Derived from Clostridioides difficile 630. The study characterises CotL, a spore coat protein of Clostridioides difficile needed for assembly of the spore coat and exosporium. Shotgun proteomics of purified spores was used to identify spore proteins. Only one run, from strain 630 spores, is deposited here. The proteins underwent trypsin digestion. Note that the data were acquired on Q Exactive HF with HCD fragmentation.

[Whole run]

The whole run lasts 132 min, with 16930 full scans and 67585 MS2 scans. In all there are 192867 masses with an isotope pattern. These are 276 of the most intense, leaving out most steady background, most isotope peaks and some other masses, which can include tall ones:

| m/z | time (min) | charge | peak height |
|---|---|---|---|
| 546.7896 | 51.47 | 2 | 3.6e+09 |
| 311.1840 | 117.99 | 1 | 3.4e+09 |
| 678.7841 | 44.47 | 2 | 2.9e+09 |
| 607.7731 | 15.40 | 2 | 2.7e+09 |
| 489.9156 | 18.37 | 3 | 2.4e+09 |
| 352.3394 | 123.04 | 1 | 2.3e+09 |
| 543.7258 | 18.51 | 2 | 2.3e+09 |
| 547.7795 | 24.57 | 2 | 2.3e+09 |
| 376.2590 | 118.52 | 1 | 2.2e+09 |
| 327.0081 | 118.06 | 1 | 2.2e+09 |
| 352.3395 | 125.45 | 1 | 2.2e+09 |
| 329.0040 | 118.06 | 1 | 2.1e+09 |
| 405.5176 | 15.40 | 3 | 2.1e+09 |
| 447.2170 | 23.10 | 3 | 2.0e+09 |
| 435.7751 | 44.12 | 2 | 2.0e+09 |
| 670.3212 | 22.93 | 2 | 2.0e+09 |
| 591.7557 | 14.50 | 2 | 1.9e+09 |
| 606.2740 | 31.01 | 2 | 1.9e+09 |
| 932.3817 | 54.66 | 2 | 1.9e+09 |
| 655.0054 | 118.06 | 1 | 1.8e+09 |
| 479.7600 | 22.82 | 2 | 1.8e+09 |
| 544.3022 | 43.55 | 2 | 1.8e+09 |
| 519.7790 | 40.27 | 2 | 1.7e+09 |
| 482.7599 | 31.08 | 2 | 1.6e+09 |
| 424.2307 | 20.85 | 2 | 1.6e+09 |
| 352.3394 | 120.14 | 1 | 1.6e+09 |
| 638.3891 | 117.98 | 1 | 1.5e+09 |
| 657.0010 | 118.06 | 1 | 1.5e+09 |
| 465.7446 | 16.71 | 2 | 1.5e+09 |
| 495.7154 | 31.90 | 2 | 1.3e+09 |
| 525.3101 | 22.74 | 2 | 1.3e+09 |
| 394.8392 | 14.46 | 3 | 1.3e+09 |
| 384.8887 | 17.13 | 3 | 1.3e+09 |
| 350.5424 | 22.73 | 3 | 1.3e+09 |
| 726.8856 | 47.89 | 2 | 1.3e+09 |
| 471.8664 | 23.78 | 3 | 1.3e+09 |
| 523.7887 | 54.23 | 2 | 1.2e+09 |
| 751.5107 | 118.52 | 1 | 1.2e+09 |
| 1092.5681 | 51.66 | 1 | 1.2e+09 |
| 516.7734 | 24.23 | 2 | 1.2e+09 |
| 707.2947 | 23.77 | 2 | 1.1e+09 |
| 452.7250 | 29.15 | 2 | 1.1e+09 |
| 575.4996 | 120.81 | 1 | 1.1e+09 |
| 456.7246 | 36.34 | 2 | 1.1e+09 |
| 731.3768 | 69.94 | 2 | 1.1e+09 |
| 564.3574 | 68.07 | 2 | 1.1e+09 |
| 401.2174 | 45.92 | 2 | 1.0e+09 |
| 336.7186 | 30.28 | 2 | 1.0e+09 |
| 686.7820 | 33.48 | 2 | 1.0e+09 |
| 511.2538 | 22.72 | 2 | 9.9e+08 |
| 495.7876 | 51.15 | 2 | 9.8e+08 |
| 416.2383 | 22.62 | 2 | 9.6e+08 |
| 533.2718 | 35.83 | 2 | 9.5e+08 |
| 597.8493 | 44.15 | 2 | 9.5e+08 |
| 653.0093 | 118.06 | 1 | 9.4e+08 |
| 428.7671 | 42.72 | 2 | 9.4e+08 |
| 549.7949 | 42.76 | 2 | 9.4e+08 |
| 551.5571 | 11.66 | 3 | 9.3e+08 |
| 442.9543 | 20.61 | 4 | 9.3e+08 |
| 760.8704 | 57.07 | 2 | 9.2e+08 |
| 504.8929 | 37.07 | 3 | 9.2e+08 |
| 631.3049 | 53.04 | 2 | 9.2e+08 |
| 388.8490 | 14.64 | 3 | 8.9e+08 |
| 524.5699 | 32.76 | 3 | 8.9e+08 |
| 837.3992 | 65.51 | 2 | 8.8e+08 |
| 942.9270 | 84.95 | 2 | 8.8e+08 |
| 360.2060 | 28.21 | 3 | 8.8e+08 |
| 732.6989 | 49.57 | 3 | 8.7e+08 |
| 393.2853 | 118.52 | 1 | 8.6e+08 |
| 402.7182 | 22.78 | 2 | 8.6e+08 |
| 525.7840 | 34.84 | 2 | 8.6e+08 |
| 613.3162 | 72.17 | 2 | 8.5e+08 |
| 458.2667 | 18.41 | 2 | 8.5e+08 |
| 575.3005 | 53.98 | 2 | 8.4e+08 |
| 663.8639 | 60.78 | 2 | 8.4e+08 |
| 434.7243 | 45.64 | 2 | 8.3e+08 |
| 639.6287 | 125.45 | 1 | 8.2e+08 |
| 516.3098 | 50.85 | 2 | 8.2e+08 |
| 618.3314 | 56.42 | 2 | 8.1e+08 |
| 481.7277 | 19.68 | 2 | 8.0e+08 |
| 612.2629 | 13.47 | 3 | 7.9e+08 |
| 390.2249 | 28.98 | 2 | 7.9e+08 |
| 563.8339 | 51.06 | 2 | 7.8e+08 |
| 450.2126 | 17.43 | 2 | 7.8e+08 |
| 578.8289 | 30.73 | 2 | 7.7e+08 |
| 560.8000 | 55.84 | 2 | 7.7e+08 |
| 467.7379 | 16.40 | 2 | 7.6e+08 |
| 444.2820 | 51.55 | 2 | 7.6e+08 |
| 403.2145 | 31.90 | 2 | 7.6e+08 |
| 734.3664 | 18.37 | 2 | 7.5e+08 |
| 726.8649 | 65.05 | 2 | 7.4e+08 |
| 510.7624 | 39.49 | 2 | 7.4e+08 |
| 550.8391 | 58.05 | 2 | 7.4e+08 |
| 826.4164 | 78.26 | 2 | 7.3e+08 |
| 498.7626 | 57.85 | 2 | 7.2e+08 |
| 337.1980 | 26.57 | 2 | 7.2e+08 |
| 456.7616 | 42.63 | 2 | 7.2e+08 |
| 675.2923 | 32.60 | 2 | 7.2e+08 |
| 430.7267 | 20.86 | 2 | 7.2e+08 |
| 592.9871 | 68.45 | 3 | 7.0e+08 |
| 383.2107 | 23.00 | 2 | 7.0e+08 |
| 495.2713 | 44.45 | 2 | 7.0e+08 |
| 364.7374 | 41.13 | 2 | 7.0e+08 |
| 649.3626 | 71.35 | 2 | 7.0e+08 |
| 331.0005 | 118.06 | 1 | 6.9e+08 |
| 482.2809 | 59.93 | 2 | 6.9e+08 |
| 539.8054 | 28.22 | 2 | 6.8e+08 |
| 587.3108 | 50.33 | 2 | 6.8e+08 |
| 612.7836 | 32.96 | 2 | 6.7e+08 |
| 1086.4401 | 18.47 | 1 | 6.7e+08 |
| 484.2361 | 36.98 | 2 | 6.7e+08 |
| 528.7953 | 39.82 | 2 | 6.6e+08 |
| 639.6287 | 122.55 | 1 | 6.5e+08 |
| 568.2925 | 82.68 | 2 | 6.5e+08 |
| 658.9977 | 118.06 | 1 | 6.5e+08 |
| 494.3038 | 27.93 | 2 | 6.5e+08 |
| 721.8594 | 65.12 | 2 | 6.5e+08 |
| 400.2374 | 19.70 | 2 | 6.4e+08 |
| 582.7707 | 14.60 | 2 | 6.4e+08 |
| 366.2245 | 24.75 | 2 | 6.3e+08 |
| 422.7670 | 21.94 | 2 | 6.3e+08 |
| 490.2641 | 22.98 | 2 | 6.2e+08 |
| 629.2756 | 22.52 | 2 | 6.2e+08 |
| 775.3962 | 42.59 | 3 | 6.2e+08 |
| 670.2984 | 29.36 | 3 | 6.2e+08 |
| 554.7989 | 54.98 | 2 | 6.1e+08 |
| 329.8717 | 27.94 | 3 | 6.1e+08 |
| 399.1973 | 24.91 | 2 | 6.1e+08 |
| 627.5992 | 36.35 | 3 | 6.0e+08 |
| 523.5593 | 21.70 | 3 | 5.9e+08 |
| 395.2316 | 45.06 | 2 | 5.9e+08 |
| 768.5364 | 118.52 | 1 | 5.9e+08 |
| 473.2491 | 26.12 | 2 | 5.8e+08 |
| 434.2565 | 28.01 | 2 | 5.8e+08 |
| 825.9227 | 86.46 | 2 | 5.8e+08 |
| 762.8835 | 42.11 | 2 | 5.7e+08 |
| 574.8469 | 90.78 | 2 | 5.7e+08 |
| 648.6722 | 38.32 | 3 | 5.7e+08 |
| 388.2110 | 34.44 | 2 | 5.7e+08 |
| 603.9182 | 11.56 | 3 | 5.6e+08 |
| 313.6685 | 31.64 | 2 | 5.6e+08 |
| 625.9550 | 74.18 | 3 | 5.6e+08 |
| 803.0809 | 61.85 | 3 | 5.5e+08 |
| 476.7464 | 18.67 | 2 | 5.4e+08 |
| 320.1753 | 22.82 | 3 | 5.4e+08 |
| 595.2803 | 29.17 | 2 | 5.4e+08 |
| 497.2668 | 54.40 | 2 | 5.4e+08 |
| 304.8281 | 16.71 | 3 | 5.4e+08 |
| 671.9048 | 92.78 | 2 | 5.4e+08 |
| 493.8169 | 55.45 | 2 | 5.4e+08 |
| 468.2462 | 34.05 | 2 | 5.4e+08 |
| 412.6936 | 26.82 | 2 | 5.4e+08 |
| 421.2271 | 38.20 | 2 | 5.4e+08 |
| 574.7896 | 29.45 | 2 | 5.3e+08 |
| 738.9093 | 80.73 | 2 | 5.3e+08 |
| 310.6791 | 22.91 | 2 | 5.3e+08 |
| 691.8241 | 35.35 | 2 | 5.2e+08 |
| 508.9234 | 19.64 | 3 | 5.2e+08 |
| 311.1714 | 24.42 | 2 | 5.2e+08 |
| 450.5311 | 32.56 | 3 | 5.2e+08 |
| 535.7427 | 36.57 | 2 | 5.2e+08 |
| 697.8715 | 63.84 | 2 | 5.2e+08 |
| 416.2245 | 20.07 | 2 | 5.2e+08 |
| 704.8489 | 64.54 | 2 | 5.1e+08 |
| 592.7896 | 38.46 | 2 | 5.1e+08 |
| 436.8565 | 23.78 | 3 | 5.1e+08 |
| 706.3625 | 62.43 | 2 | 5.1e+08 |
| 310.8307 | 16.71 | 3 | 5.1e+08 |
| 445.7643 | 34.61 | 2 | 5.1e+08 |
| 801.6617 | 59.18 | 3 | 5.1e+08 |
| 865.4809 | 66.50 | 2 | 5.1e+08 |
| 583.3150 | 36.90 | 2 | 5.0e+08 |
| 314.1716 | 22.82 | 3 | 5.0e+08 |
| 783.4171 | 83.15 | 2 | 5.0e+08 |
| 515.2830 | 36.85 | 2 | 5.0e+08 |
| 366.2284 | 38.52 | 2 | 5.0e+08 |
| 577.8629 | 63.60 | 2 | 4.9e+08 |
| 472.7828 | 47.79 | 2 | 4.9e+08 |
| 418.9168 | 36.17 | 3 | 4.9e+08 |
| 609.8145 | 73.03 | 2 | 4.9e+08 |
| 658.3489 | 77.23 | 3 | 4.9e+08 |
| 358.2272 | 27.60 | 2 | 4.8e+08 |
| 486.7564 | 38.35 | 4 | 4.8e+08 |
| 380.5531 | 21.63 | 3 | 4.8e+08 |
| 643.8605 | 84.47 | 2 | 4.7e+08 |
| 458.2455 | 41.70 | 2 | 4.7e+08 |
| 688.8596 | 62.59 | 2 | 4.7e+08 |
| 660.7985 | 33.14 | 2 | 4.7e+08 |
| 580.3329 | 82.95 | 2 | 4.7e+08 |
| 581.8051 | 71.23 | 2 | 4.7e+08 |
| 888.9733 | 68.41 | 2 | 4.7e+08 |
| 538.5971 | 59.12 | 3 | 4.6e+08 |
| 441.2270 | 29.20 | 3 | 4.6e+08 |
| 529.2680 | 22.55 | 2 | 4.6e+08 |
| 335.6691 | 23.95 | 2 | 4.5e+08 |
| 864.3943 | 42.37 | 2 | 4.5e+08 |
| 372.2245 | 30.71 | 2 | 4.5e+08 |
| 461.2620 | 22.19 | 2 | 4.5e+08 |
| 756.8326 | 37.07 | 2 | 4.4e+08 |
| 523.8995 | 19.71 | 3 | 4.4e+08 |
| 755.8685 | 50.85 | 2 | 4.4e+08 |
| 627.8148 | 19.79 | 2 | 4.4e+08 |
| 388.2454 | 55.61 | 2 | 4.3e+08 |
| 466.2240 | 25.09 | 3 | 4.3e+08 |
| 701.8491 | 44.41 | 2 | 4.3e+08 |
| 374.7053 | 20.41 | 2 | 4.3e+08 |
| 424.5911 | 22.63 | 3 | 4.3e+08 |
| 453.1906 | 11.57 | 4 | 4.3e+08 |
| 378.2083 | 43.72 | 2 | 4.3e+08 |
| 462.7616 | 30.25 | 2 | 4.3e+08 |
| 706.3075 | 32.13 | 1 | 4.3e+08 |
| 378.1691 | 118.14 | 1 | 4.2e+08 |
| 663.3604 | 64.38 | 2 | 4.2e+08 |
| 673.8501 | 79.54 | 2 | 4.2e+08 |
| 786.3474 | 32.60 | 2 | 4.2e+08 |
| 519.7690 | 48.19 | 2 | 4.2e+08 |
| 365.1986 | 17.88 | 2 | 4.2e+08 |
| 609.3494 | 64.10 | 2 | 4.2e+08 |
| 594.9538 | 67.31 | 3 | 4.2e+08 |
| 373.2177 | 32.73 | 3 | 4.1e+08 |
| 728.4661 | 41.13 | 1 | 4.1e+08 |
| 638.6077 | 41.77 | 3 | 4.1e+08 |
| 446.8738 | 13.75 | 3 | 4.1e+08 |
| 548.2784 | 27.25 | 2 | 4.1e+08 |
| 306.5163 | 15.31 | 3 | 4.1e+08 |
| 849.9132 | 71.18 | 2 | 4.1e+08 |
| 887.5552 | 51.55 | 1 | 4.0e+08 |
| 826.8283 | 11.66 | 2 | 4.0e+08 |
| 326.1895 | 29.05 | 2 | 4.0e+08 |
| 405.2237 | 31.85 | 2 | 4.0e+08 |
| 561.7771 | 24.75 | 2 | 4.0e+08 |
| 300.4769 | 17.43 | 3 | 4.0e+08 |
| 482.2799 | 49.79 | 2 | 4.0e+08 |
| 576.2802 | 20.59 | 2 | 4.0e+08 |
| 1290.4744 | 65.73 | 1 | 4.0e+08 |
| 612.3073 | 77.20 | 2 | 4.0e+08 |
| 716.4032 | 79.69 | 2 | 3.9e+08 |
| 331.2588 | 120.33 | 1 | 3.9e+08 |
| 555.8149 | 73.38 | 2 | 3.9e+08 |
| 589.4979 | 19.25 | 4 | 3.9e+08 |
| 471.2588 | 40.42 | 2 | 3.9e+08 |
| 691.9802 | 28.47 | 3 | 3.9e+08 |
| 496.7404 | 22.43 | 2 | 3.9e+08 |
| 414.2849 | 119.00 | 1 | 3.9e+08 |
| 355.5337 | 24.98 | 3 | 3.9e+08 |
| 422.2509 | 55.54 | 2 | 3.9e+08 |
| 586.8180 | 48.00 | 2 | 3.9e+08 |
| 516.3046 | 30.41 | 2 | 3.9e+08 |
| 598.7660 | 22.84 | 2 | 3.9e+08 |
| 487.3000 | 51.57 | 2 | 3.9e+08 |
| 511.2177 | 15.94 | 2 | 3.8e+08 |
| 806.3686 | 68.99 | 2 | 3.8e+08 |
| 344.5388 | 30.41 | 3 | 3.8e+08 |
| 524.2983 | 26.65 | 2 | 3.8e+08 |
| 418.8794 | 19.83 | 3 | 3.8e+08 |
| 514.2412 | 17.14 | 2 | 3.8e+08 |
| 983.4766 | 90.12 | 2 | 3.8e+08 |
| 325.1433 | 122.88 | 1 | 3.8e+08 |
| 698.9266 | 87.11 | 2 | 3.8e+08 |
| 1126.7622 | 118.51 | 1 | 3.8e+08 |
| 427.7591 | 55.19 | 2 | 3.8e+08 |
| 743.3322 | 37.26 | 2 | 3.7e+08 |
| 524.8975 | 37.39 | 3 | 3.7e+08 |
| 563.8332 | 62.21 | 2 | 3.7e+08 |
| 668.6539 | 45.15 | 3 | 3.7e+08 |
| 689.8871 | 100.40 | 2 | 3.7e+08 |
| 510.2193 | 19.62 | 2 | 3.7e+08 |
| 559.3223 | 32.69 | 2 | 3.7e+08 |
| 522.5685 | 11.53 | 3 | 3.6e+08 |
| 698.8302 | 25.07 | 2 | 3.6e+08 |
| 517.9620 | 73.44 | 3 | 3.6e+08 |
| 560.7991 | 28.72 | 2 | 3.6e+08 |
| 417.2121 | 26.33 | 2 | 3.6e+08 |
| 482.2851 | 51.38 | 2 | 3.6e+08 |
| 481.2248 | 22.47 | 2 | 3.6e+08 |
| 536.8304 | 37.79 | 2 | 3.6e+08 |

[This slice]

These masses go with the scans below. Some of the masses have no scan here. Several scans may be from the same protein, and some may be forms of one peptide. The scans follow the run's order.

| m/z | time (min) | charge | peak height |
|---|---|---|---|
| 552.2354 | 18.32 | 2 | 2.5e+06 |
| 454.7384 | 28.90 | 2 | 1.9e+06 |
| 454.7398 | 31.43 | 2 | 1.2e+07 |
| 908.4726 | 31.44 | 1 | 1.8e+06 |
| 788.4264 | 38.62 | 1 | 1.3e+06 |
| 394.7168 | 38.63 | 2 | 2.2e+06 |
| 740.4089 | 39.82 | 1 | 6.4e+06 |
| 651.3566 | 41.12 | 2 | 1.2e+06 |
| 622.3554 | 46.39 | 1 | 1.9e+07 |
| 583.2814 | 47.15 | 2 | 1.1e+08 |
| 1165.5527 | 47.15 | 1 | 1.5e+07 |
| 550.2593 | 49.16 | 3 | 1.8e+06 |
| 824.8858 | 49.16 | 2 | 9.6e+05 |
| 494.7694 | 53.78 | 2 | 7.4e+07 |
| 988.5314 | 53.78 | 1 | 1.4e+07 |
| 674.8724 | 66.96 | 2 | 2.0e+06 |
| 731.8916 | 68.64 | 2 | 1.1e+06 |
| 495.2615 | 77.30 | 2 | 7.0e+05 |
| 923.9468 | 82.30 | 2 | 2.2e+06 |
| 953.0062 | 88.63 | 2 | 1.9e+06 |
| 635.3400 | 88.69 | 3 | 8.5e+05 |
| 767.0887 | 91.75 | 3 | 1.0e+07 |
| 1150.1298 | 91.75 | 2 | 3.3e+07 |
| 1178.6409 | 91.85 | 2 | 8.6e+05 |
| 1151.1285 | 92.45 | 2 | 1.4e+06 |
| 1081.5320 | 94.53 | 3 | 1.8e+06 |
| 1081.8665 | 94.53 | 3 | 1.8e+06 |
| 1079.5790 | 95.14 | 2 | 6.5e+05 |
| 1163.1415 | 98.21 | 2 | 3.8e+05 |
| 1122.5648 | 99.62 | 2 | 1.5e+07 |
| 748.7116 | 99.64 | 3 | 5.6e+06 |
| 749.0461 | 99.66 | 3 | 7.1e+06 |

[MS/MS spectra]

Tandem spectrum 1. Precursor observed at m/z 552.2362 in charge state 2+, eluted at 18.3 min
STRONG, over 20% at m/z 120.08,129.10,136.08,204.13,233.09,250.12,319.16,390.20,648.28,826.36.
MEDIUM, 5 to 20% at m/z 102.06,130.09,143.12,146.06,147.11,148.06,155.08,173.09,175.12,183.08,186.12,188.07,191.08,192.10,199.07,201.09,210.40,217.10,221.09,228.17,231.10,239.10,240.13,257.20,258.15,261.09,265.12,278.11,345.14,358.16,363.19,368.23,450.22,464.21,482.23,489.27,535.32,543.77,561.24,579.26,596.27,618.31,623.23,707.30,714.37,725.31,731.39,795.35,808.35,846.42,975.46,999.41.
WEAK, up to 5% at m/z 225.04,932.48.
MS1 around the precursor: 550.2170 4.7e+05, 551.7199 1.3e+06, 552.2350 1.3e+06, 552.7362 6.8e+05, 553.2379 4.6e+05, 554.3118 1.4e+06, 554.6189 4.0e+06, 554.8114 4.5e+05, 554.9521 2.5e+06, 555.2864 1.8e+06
Ranked matches:
1) NYTENYDGK | 0.99
From: Aminotransferase (CD630_28280, Q183R4)
Assigned peaks:
ion	m/z
y1	147.11
y2	204.13
y3	319.16
y4	482.23
y5	596.27
y6	725.31
y7	826.36
b2	278.11
y1-18	129.10
y1-17	130.09
y2-18	186.12
y4-18	464.21
y6-18	707.30
y7-18	808.35
b2-17	261.09
a2	250.12
internal TEN	345.14
Imm-E	102.06
Imm-Y	136.08
Likely also present: KEDLEVKGGE, charge 2, m/z 552.28; its peaks: y1 148.06, b2 258.15, y4 390.20, y5 489.27, y6 618.31, b6 714.37, y7 731.39, y8 846.42, y9 975.46

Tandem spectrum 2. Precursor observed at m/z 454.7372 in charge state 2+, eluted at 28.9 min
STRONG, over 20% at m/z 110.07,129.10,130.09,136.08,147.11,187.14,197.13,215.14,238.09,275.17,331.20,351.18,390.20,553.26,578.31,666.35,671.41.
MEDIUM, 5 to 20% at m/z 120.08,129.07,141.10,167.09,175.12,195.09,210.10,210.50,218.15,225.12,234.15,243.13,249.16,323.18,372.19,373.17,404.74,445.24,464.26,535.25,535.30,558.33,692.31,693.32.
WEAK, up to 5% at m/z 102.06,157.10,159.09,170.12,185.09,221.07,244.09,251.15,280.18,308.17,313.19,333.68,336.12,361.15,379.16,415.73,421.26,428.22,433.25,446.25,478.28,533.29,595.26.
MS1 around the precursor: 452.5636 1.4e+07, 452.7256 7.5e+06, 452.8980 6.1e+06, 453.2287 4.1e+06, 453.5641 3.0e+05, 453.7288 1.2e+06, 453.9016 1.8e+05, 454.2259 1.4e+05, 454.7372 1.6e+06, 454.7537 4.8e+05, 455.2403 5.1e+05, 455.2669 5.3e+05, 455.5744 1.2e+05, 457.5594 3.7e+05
Ranked matches:
1) EIIYDGAK | 0.90
From: Aminotransferase (CD630_28280, Q183R4)
Assigned peaks:
ion	m/z
y1	147.11
y2	218.15
y3	275.17
y4	390.20
y5	553.26
y6	666.35
y6^2	333.68
b2	243.13
y1-18	129.10
y1-17	130.09
y4-18	372.19
y4-17	373.17
y5-18	535.25
b2-18	225.12
a1	102.06
a2	215.14
internal GA	129.07
internal DGA	244.09
internal YDG	336.12
Imm-Y	136.08

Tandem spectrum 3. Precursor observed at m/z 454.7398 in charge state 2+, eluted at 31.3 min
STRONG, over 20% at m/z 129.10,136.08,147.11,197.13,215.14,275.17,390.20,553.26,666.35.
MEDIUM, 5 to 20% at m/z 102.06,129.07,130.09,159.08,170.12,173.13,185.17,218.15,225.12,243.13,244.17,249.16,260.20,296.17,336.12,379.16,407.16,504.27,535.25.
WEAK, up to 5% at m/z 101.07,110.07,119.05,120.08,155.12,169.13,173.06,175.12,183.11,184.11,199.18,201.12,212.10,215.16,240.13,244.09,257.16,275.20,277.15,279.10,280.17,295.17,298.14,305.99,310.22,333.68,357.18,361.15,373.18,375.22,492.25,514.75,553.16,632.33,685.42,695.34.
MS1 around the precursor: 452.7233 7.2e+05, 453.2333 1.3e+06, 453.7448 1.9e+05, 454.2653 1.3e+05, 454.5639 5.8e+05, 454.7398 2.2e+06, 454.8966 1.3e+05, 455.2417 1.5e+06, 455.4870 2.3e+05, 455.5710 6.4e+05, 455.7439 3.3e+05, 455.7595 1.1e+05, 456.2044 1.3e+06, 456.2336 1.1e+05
The same precursor as scan 2, but 2 min later. Shared peaks include scan 2's b2, y1, y2, y3, y4, y5, y6 and y6^2.
Ranked matches:
1) EIIYDGAK | 0.98
From: Aminotransferase (CD630_28280, Q183R4)
Assigned peaks:
ion	m/z
y1	147.11
y2	218.15
y3	275.17
y4	390.20
y5	553.26
y6	666.35
y6^2	333.68
b2	243.13
y1-18	129.10
y1-17	130.09
y2-17	201.12
y3-18	257.16
y4-17	373.18
y5-18	535.25
b2-18	225.12
a1	102.06
a2	215.14
internal GA-28	101.07
internal GA	129.07
internal DG	173.06
internal DGA	244.09
internal IY-28	249.16
internal IY	277.15
internal YD	279.10
internal YDG	336.12
internal YDGA	407.16
Imm-Y	136.08

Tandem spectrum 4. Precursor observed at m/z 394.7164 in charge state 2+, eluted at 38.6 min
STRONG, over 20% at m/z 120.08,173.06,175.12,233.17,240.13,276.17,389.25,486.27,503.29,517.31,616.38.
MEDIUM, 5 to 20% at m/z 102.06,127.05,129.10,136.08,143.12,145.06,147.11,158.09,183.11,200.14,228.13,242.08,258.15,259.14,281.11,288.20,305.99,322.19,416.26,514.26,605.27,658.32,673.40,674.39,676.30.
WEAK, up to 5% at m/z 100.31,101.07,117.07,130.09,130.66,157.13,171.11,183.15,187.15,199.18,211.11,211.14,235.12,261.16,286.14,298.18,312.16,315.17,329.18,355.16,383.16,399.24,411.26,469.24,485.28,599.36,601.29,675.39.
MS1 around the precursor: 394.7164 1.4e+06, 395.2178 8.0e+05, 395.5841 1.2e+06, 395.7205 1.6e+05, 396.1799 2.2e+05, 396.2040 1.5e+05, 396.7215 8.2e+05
Ranked matches:
1) DGLNLTR | 0.99
From: Aminotransferase (CD630_28280, Q183R4)
Assigned peaks:
ion	m/z
y1	175.12
y2	276.17
y3	389.25
y4	503.29
y5	616.38
y6	673.40
b2	173.06
b3	286.14
y1-17	158.09
y2-17	259.14
y4-17	486.27
y5-17	599.36
b4-17	383.16
a2	145.06
a3	258.15
internal GL-28	143.12
internal GL	171.11
internal LN-28	200.14
internal LN	228.13
internal NLT	329.18

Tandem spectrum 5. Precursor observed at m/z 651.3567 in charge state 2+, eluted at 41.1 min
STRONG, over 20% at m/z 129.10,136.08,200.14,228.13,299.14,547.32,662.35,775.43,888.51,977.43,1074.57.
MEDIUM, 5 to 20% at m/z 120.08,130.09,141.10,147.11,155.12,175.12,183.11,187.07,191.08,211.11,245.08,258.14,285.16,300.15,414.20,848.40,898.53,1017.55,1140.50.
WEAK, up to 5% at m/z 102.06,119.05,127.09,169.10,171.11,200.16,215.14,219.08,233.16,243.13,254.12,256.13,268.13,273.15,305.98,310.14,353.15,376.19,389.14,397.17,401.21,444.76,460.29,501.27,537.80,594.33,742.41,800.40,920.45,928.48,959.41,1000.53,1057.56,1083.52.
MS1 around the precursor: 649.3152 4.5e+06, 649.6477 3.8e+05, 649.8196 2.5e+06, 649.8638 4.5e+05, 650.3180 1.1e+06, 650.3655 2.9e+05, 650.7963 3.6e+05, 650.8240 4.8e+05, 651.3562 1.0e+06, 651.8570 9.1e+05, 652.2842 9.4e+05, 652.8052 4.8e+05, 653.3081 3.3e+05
Ranked matches:
1) NLGELLDSK(cam)QK | 0.75
2) anything else | 0.25
From: Aminotransferase (CD630_28280, Q183R4), if the peptide is right
Assigned peaks:
ion	m/z
y1	147.11
y3	460.29
y4	547.32
y5	662.35
y6	775.43
y7	888.51
y7^2	444.76
y8	1017.55
y9	1074.57
y9^2	537.80
y10^2	594.33
b2	228.13
b3	285.16
b4	414.20
y1-18	129.10
y1-17	130.09
y2-17	258.14
y8-17	1000.53
y9-17	1057.56
b2-17	211.11
b3-17	268.13
b4-17	397.17
a2	200.14
internal LG	171.11
internal GE	187.07
internal EL-28	215.14
internal EL	243.13
internal SK(cam)	273.15
internal LGE	300.15
internal SK(cam)Q	401.21
internal LDSK(cam)	501.27
Imm-E	102.06

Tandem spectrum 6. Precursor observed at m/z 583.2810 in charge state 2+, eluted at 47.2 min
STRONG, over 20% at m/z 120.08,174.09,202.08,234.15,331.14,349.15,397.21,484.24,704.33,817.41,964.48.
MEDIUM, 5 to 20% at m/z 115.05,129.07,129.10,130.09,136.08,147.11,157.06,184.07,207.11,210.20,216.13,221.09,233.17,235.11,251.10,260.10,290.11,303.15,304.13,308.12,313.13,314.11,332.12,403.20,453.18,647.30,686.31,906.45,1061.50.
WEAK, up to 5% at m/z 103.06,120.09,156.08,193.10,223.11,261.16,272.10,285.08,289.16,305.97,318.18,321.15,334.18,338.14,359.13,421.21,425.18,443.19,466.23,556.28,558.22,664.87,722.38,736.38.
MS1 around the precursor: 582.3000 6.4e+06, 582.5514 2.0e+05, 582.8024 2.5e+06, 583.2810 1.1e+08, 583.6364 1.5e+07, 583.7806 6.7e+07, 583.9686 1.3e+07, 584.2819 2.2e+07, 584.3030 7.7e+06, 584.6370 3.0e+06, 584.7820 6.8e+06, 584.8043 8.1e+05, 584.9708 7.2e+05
Ranked matches:
1) NSFIGYSYSK | 0.99
From: Aminotransferase (CD630_28280, Q183R4)
Assigned peaks:
ion	m/z
y1	147.11
y2	234.15
y3	397.21
y4	484.24
y5	647.30
y6	704.33
y7	817.41
y8	964.48
b2	202.08
b3	349.15
y1-18	129.10
y1-17	130.09
y2-18	216.13
y4-18	466.23
y6-18	686.31
b2-18	184.07
b3-18	331.14
b3-17	332.12
a2	174.09
a3	321.15
internal GY-28	193.10
internal SF-28	207.11
internal GY	221.09
internal YS-28	223.11
internal FI-28	233.17
internal SF	235.11
internal YS	251.10
internal FI	261.16
internal GYS-18	290.11
internal GYS	308.12
internal FIG	318.18
internal IGY	334.18
internal SYS	338.14
internal IGYS	421.21
Imm-F	120.08
Imm-Y	136.08

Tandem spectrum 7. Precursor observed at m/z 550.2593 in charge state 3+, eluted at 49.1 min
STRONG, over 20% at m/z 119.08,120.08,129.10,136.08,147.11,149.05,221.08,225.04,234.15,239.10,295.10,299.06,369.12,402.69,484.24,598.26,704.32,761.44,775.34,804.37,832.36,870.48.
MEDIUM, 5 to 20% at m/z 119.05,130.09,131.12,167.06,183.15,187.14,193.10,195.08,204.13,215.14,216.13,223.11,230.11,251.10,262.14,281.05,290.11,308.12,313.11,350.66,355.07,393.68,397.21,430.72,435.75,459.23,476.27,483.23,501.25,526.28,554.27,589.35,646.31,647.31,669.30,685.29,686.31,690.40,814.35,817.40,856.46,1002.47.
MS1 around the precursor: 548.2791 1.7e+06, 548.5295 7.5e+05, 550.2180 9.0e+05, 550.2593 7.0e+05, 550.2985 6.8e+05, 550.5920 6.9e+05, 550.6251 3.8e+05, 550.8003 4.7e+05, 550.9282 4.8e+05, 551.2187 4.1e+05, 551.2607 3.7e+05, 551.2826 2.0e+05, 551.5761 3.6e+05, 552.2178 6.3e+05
Relative to scan 6, the neutral mass is about 483.21 Da heavier. Recurring here: that scan's y1, y2, y3, y4, y5, y6 and y7. Moved by the same mass: scan 6's b2 to 685.29 (b5 here), b3 to 832.36 (b6 here).
Ranked matches:
1) YYRN(deam)SFIGYSYSK | 0.98
From: Aminotransferase (CD630_28280, Q183R4)
Assigned peaks:
ion	m/z
y1	147.11
y2	234.15
y3	397.21
y4	484.24
y5	647.31
y6	704.32
y7	817.40
b3	483.23
b4	598.26
b5	685.29
b6	832.36
b8	1002.47
y1-18	129.10
y1-17	130.09
y2-18	216.13
y6-18	686.31
b6-18	814.35
a6	804.37
internal GYS-18	290.11
internal GYS	308.12
Imm-F	120.08
Imm-Y	136.08

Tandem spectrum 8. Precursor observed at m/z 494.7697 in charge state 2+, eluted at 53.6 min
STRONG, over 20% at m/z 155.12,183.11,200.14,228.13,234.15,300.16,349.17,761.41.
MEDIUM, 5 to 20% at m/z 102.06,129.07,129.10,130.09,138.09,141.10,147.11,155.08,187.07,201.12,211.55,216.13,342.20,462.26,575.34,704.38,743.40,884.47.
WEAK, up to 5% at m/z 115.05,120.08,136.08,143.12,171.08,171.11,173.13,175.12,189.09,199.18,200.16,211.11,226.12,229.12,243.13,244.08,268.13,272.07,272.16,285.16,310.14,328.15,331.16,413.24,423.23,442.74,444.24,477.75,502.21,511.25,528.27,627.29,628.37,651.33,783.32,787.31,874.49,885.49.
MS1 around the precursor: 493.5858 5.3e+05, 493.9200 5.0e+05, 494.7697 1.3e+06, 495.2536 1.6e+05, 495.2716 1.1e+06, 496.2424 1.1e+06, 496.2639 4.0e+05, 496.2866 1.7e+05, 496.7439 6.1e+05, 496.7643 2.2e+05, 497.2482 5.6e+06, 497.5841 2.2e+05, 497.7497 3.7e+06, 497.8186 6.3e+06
Ranked matches:
1) NLGELLDSK | 0.99
From: Aminotransferase (CD630_28280, Q183R4)
Assigned peaks:
ion	m/z
y1	147.11
y2	234.15
y3	349.17
y4	462.26
y5	575.34
y6	704.38
y7	761.41
y8	874.49
b2	228.13
b3	285.16
y1-18	129.10
y1-17	130.09
y2-18	216.13
y3-18	331.16
y4-18	444.24
y7-18	743.40
b2-17	211.11
b3-17	268.13
a2	200.14
internal LG-28	143.12
internal LG	171.11
internal GE	187.07
internal LD-28	201.12
internal LD	229.12
internal EL	243.13
internal LGE	300.16
internal LLD	342.20
internal LGEL	413.24
Imm-E	102.06

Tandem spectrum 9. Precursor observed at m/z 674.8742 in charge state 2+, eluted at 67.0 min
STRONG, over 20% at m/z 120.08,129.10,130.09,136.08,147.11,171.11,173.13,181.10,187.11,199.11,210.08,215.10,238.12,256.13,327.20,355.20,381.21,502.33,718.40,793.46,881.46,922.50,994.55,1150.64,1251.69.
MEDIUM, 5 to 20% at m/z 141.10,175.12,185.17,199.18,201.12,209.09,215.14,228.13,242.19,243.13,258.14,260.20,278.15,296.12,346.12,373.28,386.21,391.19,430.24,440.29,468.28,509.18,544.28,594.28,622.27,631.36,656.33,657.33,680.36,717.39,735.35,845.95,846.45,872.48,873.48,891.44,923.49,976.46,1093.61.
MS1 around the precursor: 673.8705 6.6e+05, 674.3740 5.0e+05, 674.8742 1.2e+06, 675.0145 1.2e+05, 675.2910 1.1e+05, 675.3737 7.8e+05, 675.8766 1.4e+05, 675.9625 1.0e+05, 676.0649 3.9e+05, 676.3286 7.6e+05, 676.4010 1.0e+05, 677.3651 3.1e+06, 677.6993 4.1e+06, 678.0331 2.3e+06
Ranked matches:
1) PTGVIYSEELLK | 0.99
From: Aminotransferase (CD630_28280, Q183R4)
Assigned peaks:
ion	m/z
y1	147.11
y2	260.20
y3	373.28
y4	502.33
y6	718.40
y7	881.46
y8	994.55
y9	1093.61
y10	1150.64
y11	1251.69
b2	199.11
b3	256.13
b4	355.20
b5	468.28
b9	976.46
y1-18	129.10
y1-17	130.09
y2-18	242.19
b2-18	181.10
b3-18	238.12
a2	171.11
a3	228.13
a4	327.20
a5	440.29
internal EL-28	215.14
internal EL	243.13
internal TGV	258.14
internal SEE	346.12
Imm-Y	136.08

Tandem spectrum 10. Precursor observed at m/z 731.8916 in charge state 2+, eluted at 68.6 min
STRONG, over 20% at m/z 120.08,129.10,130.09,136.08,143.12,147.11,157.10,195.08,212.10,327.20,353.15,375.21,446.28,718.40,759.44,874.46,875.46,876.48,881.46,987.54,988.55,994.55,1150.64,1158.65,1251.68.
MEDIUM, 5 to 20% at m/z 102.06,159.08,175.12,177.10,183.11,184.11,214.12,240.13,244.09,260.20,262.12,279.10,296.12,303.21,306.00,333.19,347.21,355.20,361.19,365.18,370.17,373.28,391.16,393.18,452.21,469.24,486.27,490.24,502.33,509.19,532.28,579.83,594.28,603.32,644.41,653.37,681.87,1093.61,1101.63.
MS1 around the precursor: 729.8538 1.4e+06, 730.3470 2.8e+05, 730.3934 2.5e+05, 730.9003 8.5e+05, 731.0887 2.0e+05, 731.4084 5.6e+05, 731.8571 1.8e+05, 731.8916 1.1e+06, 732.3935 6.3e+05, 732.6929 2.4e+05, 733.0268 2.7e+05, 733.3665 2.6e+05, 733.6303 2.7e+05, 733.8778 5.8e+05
Compared with scan 9, the neutral mass is about 114.03 Da heavier. Recurring here: that scan's y3, y4, y6, y7, y8, y9, y10 and y11. Shifted by that mass: scan 9's b3 to 370.17 (b4 here), b4 to 469.24 (b5 here).
Ranked matches:
1) NPTGVIYSEELLK | 0.99
From: Aminotransferase (CD630_28280, Q183R4)
Assigned peaks:
ion	m/z
y1	147.11
y2	260.20
y3	373.28
y4	502.33
y6	718.40
y7	881.46
y8	994.55
y9	1093.61
y10	1150.64
y11	1251.68
b2	212.10
b4	370.17
b5	469.24
y1-18	129.10
y1-17	130.09
b2-17	195.08
b3-17	296.12
b4-17	353.15
b5-17	452.21
a2	184.11
internal PTGV	355.20
internal YSEE	509.19
Imm-E	102.06
Imm-Y	136.08

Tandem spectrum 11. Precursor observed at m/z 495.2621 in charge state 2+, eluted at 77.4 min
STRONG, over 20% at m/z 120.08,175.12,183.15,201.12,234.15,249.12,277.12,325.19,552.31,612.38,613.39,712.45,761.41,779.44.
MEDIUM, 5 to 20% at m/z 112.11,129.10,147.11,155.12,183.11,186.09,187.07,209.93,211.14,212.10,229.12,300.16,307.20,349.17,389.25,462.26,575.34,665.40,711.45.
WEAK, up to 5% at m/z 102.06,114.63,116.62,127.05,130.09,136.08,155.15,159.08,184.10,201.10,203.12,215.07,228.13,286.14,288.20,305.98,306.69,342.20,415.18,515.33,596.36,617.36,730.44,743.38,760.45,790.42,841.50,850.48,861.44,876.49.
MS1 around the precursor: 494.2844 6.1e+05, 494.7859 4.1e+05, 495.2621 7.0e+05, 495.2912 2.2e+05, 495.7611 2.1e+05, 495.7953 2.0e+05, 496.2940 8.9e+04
Compared with scan 8, the neutral mass is about 0.98 Da heavier. The peaks in common include scan 8's y1, y2, y3, y4, y5 and y7. Shifted by that mass: scan 8's b2 to 229.12, b3 to 286.14.
Ranked matches:
1) N(deam)LGELLDSK | 0.98
From: Aminotransferase (CD630_28280, Q183R4)
Assigned peaks:
ion	m/z
y1	147.11
y2	234.15
y3	349.17
y4	462.26
y5	575.34
y7	761.41
b2	229.12
b3	286.14
b4	415.18
y1-18	129.10
y1-17	130.09
y7-18	743.38
a2	201.12
internal LGE	300.16
internal LLD	342.20
Imm-E	102.06

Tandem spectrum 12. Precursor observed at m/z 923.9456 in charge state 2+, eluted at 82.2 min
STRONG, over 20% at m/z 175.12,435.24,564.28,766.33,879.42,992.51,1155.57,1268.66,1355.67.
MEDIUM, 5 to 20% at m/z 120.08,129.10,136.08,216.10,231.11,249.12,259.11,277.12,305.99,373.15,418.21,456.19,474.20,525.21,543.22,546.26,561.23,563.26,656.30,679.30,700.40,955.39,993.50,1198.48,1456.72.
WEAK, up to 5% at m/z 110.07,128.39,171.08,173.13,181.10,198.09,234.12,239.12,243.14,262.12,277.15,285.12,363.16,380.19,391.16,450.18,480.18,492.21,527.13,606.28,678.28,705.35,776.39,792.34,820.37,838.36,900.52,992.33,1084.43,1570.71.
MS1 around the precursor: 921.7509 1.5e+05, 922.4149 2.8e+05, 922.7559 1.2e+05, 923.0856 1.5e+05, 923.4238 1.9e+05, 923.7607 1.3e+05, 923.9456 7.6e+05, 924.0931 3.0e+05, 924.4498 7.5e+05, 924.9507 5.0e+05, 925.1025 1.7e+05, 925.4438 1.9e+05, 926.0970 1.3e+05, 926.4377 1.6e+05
Ranked matches:
1) EFNTSIYLISDEPYR | 0.99
From: Aminotransferase (CD630_28280, Q183R4)
Assigned peaks:
ion	m/z
y1	175.12
y3	435.24
y4	564.28
y5	679.30
y6	766.33
y7	879.42
y8	992.51
y9	1155.57
y10	1268.66
y11	1355.67
y12	1456.72
b2	277.12
b3	391.16
b4	492.21
y3-17	418.21
y4-18	546.26
b2-18	259.11
b3-18	373.15
b4-18	474.20
b5-18	561.23
b7-17	838.36
a2	249.12
a3	363.16
internal NT-18	198.09
internal NT	216.10
internal FN-28	234.12
internal FN	262.12
Imm-F	120.08
Imm-Y	136.08

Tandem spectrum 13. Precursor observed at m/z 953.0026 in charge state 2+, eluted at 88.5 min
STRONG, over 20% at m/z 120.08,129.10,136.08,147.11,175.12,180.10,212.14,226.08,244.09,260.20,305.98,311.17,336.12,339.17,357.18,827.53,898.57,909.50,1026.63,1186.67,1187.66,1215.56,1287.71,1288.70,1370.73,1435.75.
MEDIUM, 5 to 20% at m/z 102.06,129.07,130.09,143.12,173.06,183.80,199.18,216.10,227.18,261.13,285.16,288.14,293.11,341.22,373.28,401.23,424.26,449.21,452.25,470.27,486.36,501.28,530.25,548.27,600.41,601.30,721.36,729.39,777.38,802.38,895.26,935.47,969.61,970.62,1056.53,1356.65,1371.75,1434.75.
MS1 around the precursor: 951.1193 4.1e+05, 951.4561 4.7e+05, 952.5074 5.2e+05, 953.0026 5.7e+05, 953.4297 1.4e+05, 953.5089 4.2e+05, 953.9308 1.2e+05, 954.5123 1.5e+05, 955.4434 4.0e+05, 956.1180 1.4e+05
Ranked matches:
1) ENLIM(ox)TC(cam)GAAGGLNIILK via the M+1 peak | 0.99
From: Aminotransferase (CD630_28280, Q183R4)
Assigned peaks:
ion	m/z
y1	147.11
y2	260.20
y3	373.28
y4	486.36
y5	600.41
y8	827.53
y9	898.57
y10	969.61
y11	1026.63
y12	1186.67
y13	1287.71
y14	1434.75
b2	244.09
b3	357.18
b4	470.27
y1-18	129.10
y1-17	130.09
b2-18	226.08
b3-18	339.17
b4-18	452.25
a1	102.06
a2	216.10
internal GA	129.07
internal LI-28	199.18
internal LI	227.18
internal IM(ox)	261.13
internal GLN	285.16
internal NLI	341.22
y10 13C	970.62
y14 13C	1435.75

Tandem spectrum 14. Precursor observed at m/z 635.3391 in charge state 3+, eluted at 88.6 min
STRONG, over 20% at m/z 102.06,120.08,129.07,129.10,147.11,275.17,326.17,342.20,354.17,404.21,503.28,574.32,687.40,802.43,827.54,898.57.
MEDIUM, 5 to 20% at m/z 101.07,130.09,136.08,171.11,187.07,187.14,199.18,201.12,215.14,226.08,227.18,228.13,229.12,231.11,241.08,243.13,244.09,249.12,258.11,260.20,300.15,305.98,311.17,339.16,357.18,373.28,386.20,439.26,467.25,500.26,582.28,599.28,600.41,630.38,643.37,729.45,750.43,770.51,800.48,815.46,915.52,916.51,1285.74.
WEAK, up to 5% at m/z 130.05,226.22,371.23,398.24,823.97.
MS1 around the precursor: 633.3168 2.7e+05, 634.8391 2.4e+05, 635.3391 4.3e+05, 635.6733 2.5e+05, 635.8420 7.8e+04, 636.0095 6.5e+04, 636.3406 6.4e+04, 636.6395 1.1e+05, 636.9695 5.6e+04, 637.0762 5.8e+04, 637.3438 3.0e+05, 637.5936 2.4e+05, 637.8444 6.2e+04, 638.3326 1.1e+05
Ranked matches:
1) ENLIM(ox)TC(cam)GAAGGLNIILK | 0.98
From: Aminotransferase (CD630_28280, Q183R4)
Assigned peaks:
ion	m/z
y1	147.11
y2	260.20
y3	373.28
y3^2	187.14
y5	600.41
y7	770.51
y8	827.54
y9	898.57
b2	244.09
b3	357.18
y1-18	129.10
y1-17	130.09
b2-18	226.08
b3-18	339.16
b5-18	599.28
a1	102.06
internal GGL	228.13
internal GLNI	398.24

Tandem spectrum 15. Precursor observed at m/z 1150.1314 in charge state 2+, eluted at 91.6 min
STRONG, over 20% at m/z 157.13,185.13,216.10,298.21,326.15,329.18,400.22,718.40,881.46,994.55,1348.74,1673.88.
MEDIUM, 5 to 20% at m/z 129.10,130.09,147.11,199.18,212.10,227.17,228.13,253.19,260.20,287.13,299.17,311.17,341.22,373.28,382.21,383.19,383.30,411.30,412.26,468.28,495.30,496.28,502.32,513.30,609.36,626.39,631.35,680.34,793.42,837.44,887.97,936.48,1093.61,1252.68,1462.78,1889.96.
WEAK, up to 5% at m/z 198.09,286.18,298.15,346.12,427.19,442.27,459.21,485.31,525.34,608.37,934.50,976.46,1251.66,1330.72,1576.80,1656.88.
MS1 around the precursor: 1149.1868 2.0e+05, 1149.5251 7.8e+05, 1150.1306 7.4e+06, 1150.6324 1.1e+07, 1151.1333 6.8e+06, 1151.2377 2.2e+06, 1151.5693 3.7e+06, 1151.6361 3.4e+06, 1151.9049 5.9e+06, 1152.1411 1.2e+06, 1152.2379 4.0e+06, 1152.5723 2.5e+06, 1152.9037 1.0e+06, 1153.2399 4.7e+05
Against scan 10, the neutral mass is about 836.48 Da heavier. Recurring here: scan 10's y1, y2, y3, y4, y6, y7, y8 and y9.
Ranked matches:
1) ALIINTPNNPTGVIYSEELLK | 0.99
From: Aminotransferase (CD630_28280, Q183R4)
Assigned peaks:
ion	m/z
y1	147.11
y2	260.20
y3	373.28
y4	502.32
y6	718.40
y7	881.46
y8	994.55
y9	1093.61
y12	1348.74
y13	1462.78
y15	1673.88
y15^2	837.44
y16^2	887.97
b2	185.13
b3	298.21
b4	411.30
b5	525.34
b6	626.39
y1-18	129.10
y1-17	130.09
y12-18	1330.72
y17-17^2	936.48
b6-18	608.37
b6-17	609.36
b9-17	934.50
a2	157.13
a4	383.30
internal NT-18	198.09
internal LI-28	199.18
internal PN	212.10
internal NT	216.10
internal LI	227.17
internal IN	228.13
internal INT-18	311.17
internal PNN	326.15
internal INT	329.18
internal IIN	341.22
internal SEE	346.12
internal NTPN	427.19
internal IINT	442.27
internal SEEL	459.21
internal PTGVI	468.28

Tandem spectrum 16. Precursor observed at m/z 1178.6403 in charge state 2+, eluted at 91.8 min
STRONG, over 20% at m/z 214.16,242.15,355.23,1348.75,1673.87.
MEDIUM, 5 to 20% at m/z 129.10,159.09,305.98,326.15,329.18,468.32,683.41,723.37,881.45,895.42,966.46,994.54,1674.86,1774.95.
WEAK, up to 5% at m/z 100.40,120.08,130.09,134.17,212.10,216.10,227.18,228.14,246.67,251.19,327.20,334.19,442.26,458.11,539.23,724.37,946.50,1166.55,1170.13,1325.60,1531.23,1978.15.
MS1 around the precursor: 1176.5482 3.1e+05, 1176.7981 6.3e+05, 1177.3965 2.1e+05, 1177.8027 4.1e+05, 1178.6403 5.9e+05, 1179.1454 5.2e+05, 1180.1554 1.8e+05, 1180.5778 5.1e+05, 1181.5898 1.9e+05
Ranked matches:
1) (cam)-ALIINTPNNPTGVIYSEELLK | 0.40
2) anything else | 0.60
From: Aminotransferase (CD630_28280, Q183R4), if the peptide is right
Assigned peaks:
ion	m/z
y7	881.45
y8	994.54
y12	1348.75
y15	1673.87
y16	1774.95
b2	242.15
b3	355.23
b4	468.32
b6	683.41
y1-18	129.10
y1-17	130.09
y13-17^2	723.37
a2	214.16
precursor-17^2	1170.13
internal PN	212.10
internal LI	227.18
internal IN	228.14
internal PNN	326.15
internal INT	329.18
internal IINT	442.26

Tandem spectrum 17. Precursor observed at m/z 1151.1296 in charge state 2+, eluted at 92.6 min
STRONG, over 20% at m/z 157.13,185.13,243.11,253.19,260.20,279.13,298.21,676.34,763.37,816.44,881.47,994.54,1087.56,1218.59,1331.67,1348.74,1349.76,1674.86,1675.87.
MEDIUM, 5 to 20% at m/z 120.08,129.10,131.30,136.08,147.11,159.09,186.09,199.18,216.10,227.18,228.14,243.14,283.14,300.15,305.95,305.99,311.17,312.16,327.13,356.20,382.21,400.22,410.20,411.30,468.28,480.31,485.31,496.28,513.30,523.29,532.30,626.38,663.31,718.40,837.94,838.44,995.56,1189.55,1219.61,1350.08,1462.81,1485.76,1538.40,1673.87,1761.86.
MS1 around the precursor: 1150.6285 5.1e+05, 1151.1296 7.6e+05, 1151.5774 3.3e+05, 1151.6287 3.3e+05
Ranked matches:
1) ALIINTPN(deam)NPTGVIYSEELLK via the M+1 peak | 0.50
2) ALIINTPNN(deam)PTGVIYSEELLK via the M+1 peak | 0.30
3) ALIINTPNNPTGVIYSEELLK via the M+2 peak | 0.05
From: Aminotransferase (CD630_28280, Q183R4)
Assigned peaks (first sequence):
ion	m/z
y1	147.11
y2	260.20
y6	718.40
y7	881.47
y8	994.54
y12	1348.74
y15	1674.86
y15^2	837.94
b2	185.13
b3	298.21
b4	411.30
b6	626.38
y1-18	129.10
y4-17	485.31
a2	157.13
internal PN(deam)N	327.13
internal PTGVI	468.28
Imm-Y	136.08
y15 13C	1675.87

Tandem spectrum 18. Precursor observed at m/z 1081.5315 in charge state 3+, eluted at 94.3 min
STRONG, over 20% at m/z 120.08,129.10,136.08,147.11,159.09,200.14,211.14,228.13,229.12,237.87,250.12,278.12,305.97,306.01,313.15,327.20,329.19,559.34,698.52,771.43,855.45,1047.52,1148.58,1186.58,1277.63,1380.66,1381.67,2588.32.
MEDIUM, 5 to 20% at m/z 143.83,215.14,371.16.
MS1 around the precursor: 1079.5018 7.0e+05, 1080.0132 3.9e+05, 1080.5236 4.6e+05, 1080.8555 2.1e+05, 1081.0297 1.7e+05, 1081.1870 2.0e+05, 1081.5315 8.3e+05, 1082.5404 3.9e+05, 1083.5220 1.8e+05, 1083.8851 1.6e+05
Ranked matches:
1) NYTENYDGKLIEVPTNIETFEPDLDALK via the M+1 peak | 0.85
2) anything else | 0.15
From: Aminotransferase (CD630_28280, Q183R4)
Assigned peaks:
ion	m/z
y1	147.11
y5	559.34
y7	771.43
y9	1047.52
y10	1148.58
y11	1277.63
b2	278.12
y1-18	129.10
a2	250.12
internal NI-28	200.14
internal NI	228.13
internal EV	229.12
internal PTN	313.15
Imm-F	120.08
Imm-Y	136.08

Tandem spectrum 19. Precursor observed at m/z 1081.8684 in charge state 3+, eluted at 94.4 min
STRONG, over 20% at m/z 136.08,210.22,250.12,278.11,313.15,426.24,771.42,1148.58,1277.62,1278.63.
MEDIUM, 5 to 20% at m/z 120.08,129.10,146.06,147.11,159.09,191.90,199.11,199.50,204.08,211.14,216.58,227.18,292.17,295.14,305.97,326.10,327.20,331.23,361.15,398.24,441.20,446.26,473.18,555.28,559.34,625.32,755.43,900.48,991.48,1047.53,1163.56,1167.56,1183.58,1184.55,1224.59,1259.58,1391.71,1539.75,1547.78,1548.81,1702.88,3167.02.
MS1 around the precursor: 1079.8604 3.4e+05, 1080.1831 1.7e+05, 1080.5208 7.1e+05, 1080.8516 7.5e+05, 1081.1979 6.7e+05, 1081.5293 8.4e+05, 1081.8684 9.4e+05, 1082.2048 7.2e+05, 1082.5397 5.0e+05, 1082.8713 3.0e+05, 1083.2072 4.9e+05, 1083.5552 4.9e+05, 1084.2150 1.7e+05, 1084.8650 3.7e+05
Ranked matches:
1) NYTENYDGKLIEVPTNIETFEPDLDALK via the M+2 peak | 0.90
From: Aminotransferase (CD630_28280, Q183R4)
Assigned peaks:
ion	m/z
y1	147.11
y3	331.23
y4	446.26
y5	559.34
y7	771.42
y8	900.48
y9	1047.53
y10	1148.58
y11	1277.62
b2	278.11
b13	1539.75
y1-18	129.10
b3-18	361.15
a2	250.12
internal PT	199.11
internal LI	227.18
internal PTN-18	295.14
internal PTN	313.15
internal PTNI	426.24
internal PDLD	441.20
internal PTNIE	555.28
internal PDLDAL	625.32
Imm-F	120.08
Imm-Y	136.08
y11 13C	1278.63

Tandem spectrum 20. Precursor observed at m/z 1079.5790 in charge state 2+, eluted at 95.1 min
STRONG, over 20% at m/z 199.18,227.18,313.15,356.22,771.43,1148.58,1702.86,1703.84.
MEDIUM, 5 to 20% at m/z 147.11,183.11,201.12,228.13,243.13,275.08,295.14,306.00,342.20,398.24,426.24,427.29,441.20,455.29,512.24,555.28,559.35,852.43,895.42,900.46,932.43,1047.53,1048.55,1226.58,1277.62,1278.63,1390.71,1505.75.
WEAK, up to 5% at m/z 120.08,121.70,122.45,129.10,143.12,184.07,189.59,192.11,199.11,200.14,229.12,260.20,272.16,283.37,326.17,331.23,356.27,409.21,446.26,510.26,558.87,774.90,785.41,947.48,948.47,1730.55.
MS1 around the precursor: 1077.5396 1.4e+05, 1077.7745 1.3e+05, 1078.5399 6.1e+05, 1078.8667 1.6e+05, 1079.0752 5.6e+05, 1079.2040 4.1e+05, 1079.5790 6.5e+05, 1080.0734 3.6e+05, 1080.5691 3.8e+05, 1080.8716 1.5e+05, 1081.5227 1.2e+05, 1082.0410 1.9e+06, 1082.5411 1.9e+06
Ranked matches:
1) LIEVPTN(deam)IETFEPDLDALK | 0.85
2) LIEVPTNIETFEPDLDALK via the M+1 peak | 0.05
From: Aminotransferase (CD630_28280, Q183R4)
Assigned peaks (first sequence):
ion	m/z
y1	147.11
y2	260.20
y3	331.23
y4	446.26
y5	559.35
y7	771.43
y8	900.46
y9	1047.53
y10	1148.58
y11	1277.62
y12	1390.71
y13	1505.75
y15	1703.84
y15^2	852.43
b2	227.18
b3	356.22
b4	455.29
y1-18	129.10
a2	199.18
a4	427.29
internal PT	199.11
internal EV-28	201.12
internal EV	229.12
internal IE	243.13
internal IEV	342.20
internal PDLD	441.20
internal PDLDA	512.24
Imm-F	120.08
y11 13C	1278.63

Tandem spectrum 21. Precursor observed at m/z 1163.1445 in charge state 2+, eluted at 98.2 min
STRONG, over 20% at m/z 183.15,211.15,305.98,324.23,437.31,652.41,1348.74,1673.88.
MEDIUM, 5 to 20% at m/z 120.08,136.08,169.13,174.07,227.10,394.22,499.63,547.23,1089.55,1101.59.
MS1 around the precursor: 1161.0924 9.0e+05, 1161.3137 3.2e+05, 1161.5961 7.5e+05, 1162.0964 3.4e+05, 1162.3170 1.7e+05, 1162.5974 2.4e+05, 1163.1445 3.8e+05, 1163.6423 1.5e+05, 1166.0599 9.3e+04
Ranked matches:
1) (+26)-ALIINTPNNPTGVIYSEELLK | 0.40
2) anything else | 0.60
From: Aminotransferase (CD630_28280, Q183R4), if the peptide is right
Assigned peaks:
ion	m/z
y12	1348.74
y15	1673.88
b2	211.15
b3	324.23
b4	437.31
b6	652.41
a2	183.15
Imm-Y	136.08

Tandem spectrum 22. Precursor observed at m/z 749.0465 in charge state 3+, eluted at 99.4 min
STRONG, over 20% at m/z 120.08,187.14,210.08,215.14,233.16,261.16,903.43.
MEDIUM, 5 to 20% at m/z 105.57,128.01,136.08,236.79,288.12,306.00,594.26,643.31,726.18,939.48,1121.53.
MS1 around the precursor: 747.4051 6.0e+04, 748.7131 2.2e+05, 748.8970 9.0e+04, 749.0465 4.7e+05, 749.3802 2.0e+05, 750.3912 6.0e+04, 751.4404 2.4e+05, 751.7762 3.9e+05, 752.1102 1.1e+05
Ranked matches:
1) TLLNPGDEVIAFAPYFGEYK via the M+1 peak | 0.90
From: Aminotransferase (CD630_28280, Q183R4)
Assigned peaks:
ion	m/z
y5	643.31
y7	903.43
y9	1121.53
b2	215.14
b9	939.48
a2	187.14
Imm-F	120.08
Imm-Y	136.08

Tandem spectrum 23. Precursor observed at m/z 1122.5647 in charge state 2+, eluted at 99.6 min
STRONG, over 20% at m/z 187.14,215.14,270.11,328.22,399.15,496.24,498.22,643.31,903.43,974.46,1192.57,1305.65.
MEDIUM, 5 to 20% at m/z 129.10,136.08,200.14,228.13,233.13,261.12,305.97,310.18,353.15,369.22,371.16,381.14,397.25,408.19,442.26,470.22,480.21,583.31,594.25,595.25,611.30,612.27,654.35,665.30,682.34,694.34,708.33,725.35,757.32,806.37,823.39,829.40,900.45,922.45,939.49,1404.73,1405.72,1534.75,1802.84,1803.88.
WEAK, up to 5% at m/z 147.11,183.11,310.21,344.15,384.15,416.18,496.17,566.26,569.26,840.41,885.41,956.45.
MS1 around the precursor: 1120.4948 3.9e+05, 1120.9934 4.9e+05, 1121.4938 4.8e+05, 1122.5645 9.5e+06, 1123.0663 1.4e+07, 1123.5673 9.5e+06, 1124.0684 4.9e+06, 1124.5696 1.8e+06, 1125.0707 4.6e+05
Ranked matches:
1) TLLNPGDEVIAFAPYFGEYK | 0.99
From: Aminotransferase (CD630_28280, Q183R4)
Assigned peaks:
ion	m/z
y1	147.11
y2	310.18
y4	496.24
y5	643.31
y6	806.37
y7	903.43
y8	974.46
y10	1192.57
y11	1305.65
y12	1404.73
b2	215.14
b3	328.22
b4	442.26
b8	840.41
y1-18	129.10
y7-18	885.41
y8-18	956.45
b3-18	310.21
b7-17	694.34
b8-17	823.39
b9-17	922.45
a2	187.14
internal LN-28	200.14
internal LN	228.13
internal PY-28	233.13
internal PY	261.12
internal PGD	270.11
internal DEV	344.15
internal NPGD	384.15
internal PGDE	399.15
internal PYF	408.19
internal PGDEV	498.22
internal PYFGE	594.25
internal PGDEVI	611.30
internal PYFGEY	757.32
Imm-Y	136.08

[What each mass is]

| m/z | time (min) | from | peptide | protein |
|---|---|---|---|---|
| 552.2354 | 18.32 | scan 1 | NYTENYDGK | Aminotransferase (Q183R4) |
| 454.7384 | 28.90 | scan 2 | EIIYDGAK | Aminotransferase (Q183R4) |
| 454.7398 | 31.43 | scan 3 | EIIYDGAK | Aminotransferase (Q183R4) |
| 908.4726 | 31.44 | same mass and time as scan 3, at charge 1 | EIIYDGAK | Aminotransferase (Q183R4) |
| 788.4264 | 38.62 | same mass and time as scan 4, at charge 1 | DGLNLTR | Aminotransferase (Q183R4) |
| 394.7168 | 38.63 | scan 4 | DGLNLTR | Aminotransferase (Q183R4) |
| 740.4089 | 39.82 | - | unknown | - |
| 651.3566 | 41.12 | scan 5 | NLGELLDSK(cam)QK (uncertain) | Aminotransferase (Q183R4), if the peptide is right |
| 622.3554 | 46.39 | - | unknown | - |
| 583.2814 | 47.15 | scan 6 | NSFIGYSYSK | Aminotransferase (Q183R4) |
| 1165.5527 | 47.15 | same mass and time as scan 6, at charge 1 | NSFIGYSYSK | Aminotransferase (Q183R4) |
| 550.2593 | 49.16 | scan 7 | YYRN(deam)SFIGYSYSK | Aminotransferase (Q183R4) |
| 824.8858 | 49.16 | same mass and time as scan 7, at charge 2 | YYRN(deam)SFIGYSYSK | Aminotransferase (Q183R4) |
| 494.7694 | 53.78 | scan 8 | NLGELLDSK | Aminotransferase (Q183R4) |
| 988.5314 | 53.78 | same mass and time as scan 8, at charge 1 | NLGELLDSK | Aminotransferase (Q183R4) |
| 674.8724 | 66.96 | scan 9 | PTGVIYSEELLK | Aminotransferase (Q183R4) |
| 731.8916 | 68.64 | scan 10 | NPTGVIYSEELLK | Aminotransferase (Q183R4) |
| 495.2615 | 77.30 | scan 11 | N(deam)LGELLDSK | Aminotransferase (Q183R4) |
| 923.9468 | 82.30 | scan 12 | EFNTSIYLISDEPYR | Aminotransferase (Q183R4) |
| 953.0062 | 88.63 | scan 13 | ENLIM(ox)TC(cam)GAAGGLNIILK via the M+1 peak | Aminotransferase (Q183R4) |
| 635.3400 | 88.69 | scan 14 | ENLIM(ox)TC(cam)GAAGGLNIILK | Aminotransferase (Q183R4) |
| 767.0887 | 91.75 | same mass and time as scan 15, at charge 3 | ALIINTPNNPTGVIYSEELLK | Aminotransferase (Q183R4) |
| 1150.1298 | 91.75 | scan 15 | ALIINTPNNPTGVIYSEELLK | Aminotransferase (Q183R4) |
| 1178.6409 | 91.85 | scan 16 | (cam)-ALIINTPNNPTGVIYSEELLK (only a guess) | Aminotransferase (Q183R4), if the peptide is right |
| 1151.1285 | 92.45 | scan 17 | ALIINTPN(deam)NPTGVIYSEELLK via the M+1 peak (uncertain) | Aminotransferase (Q183R4) |
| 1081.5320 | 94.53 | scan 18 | NYTENYDGKLIEVPTNIETFEPDLDALK via the M+1 peak | Aminotransferase (Q183R4) |
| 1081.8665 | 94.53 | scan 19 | NYTENYDGKLIEVPTNIETFEPDLDALK via the M+2 peak | Aminotransferase (Q183R4) |
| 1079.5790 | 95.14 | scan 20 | LIEVPTN(deam)IETFEPDLDALK | Aminotransferase (Q183R4) |
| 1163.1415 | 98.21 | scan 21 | (+26)-ALIINTPNNPTGVIYSEELLK (only a guess) | Aminotransferase (Q183R4), if the peptide is right |
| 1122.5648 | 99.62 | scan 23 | TLLNPGDEVIAFAPYFGEYK | Aminotransferase (Q183R4) |
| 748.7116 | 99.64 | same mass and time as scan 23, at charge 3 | TLLNPGDEVIAFAPYFGEYK | Aminotransferase (Q183R4) |
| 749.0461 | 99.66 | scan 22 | TLLNPGDEVIAFAPYFGEYK via the M+1 peak | Aminotransferase (Q183R4) |

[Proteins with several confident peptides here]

- Scans 1, 2, 3, 4, 6, 7, 8, 9, 10, 11, 12, 13, 14, 15, 17, 18, 19, 20, 22 and 23: 14 peptides of Aminotransferase (CD630_28280, Q183R4). These scans cover residues 94-166, 175-204, 207-229 and 236-248 of its 399 residues. Scans 5, 16 and 21 may belong here too.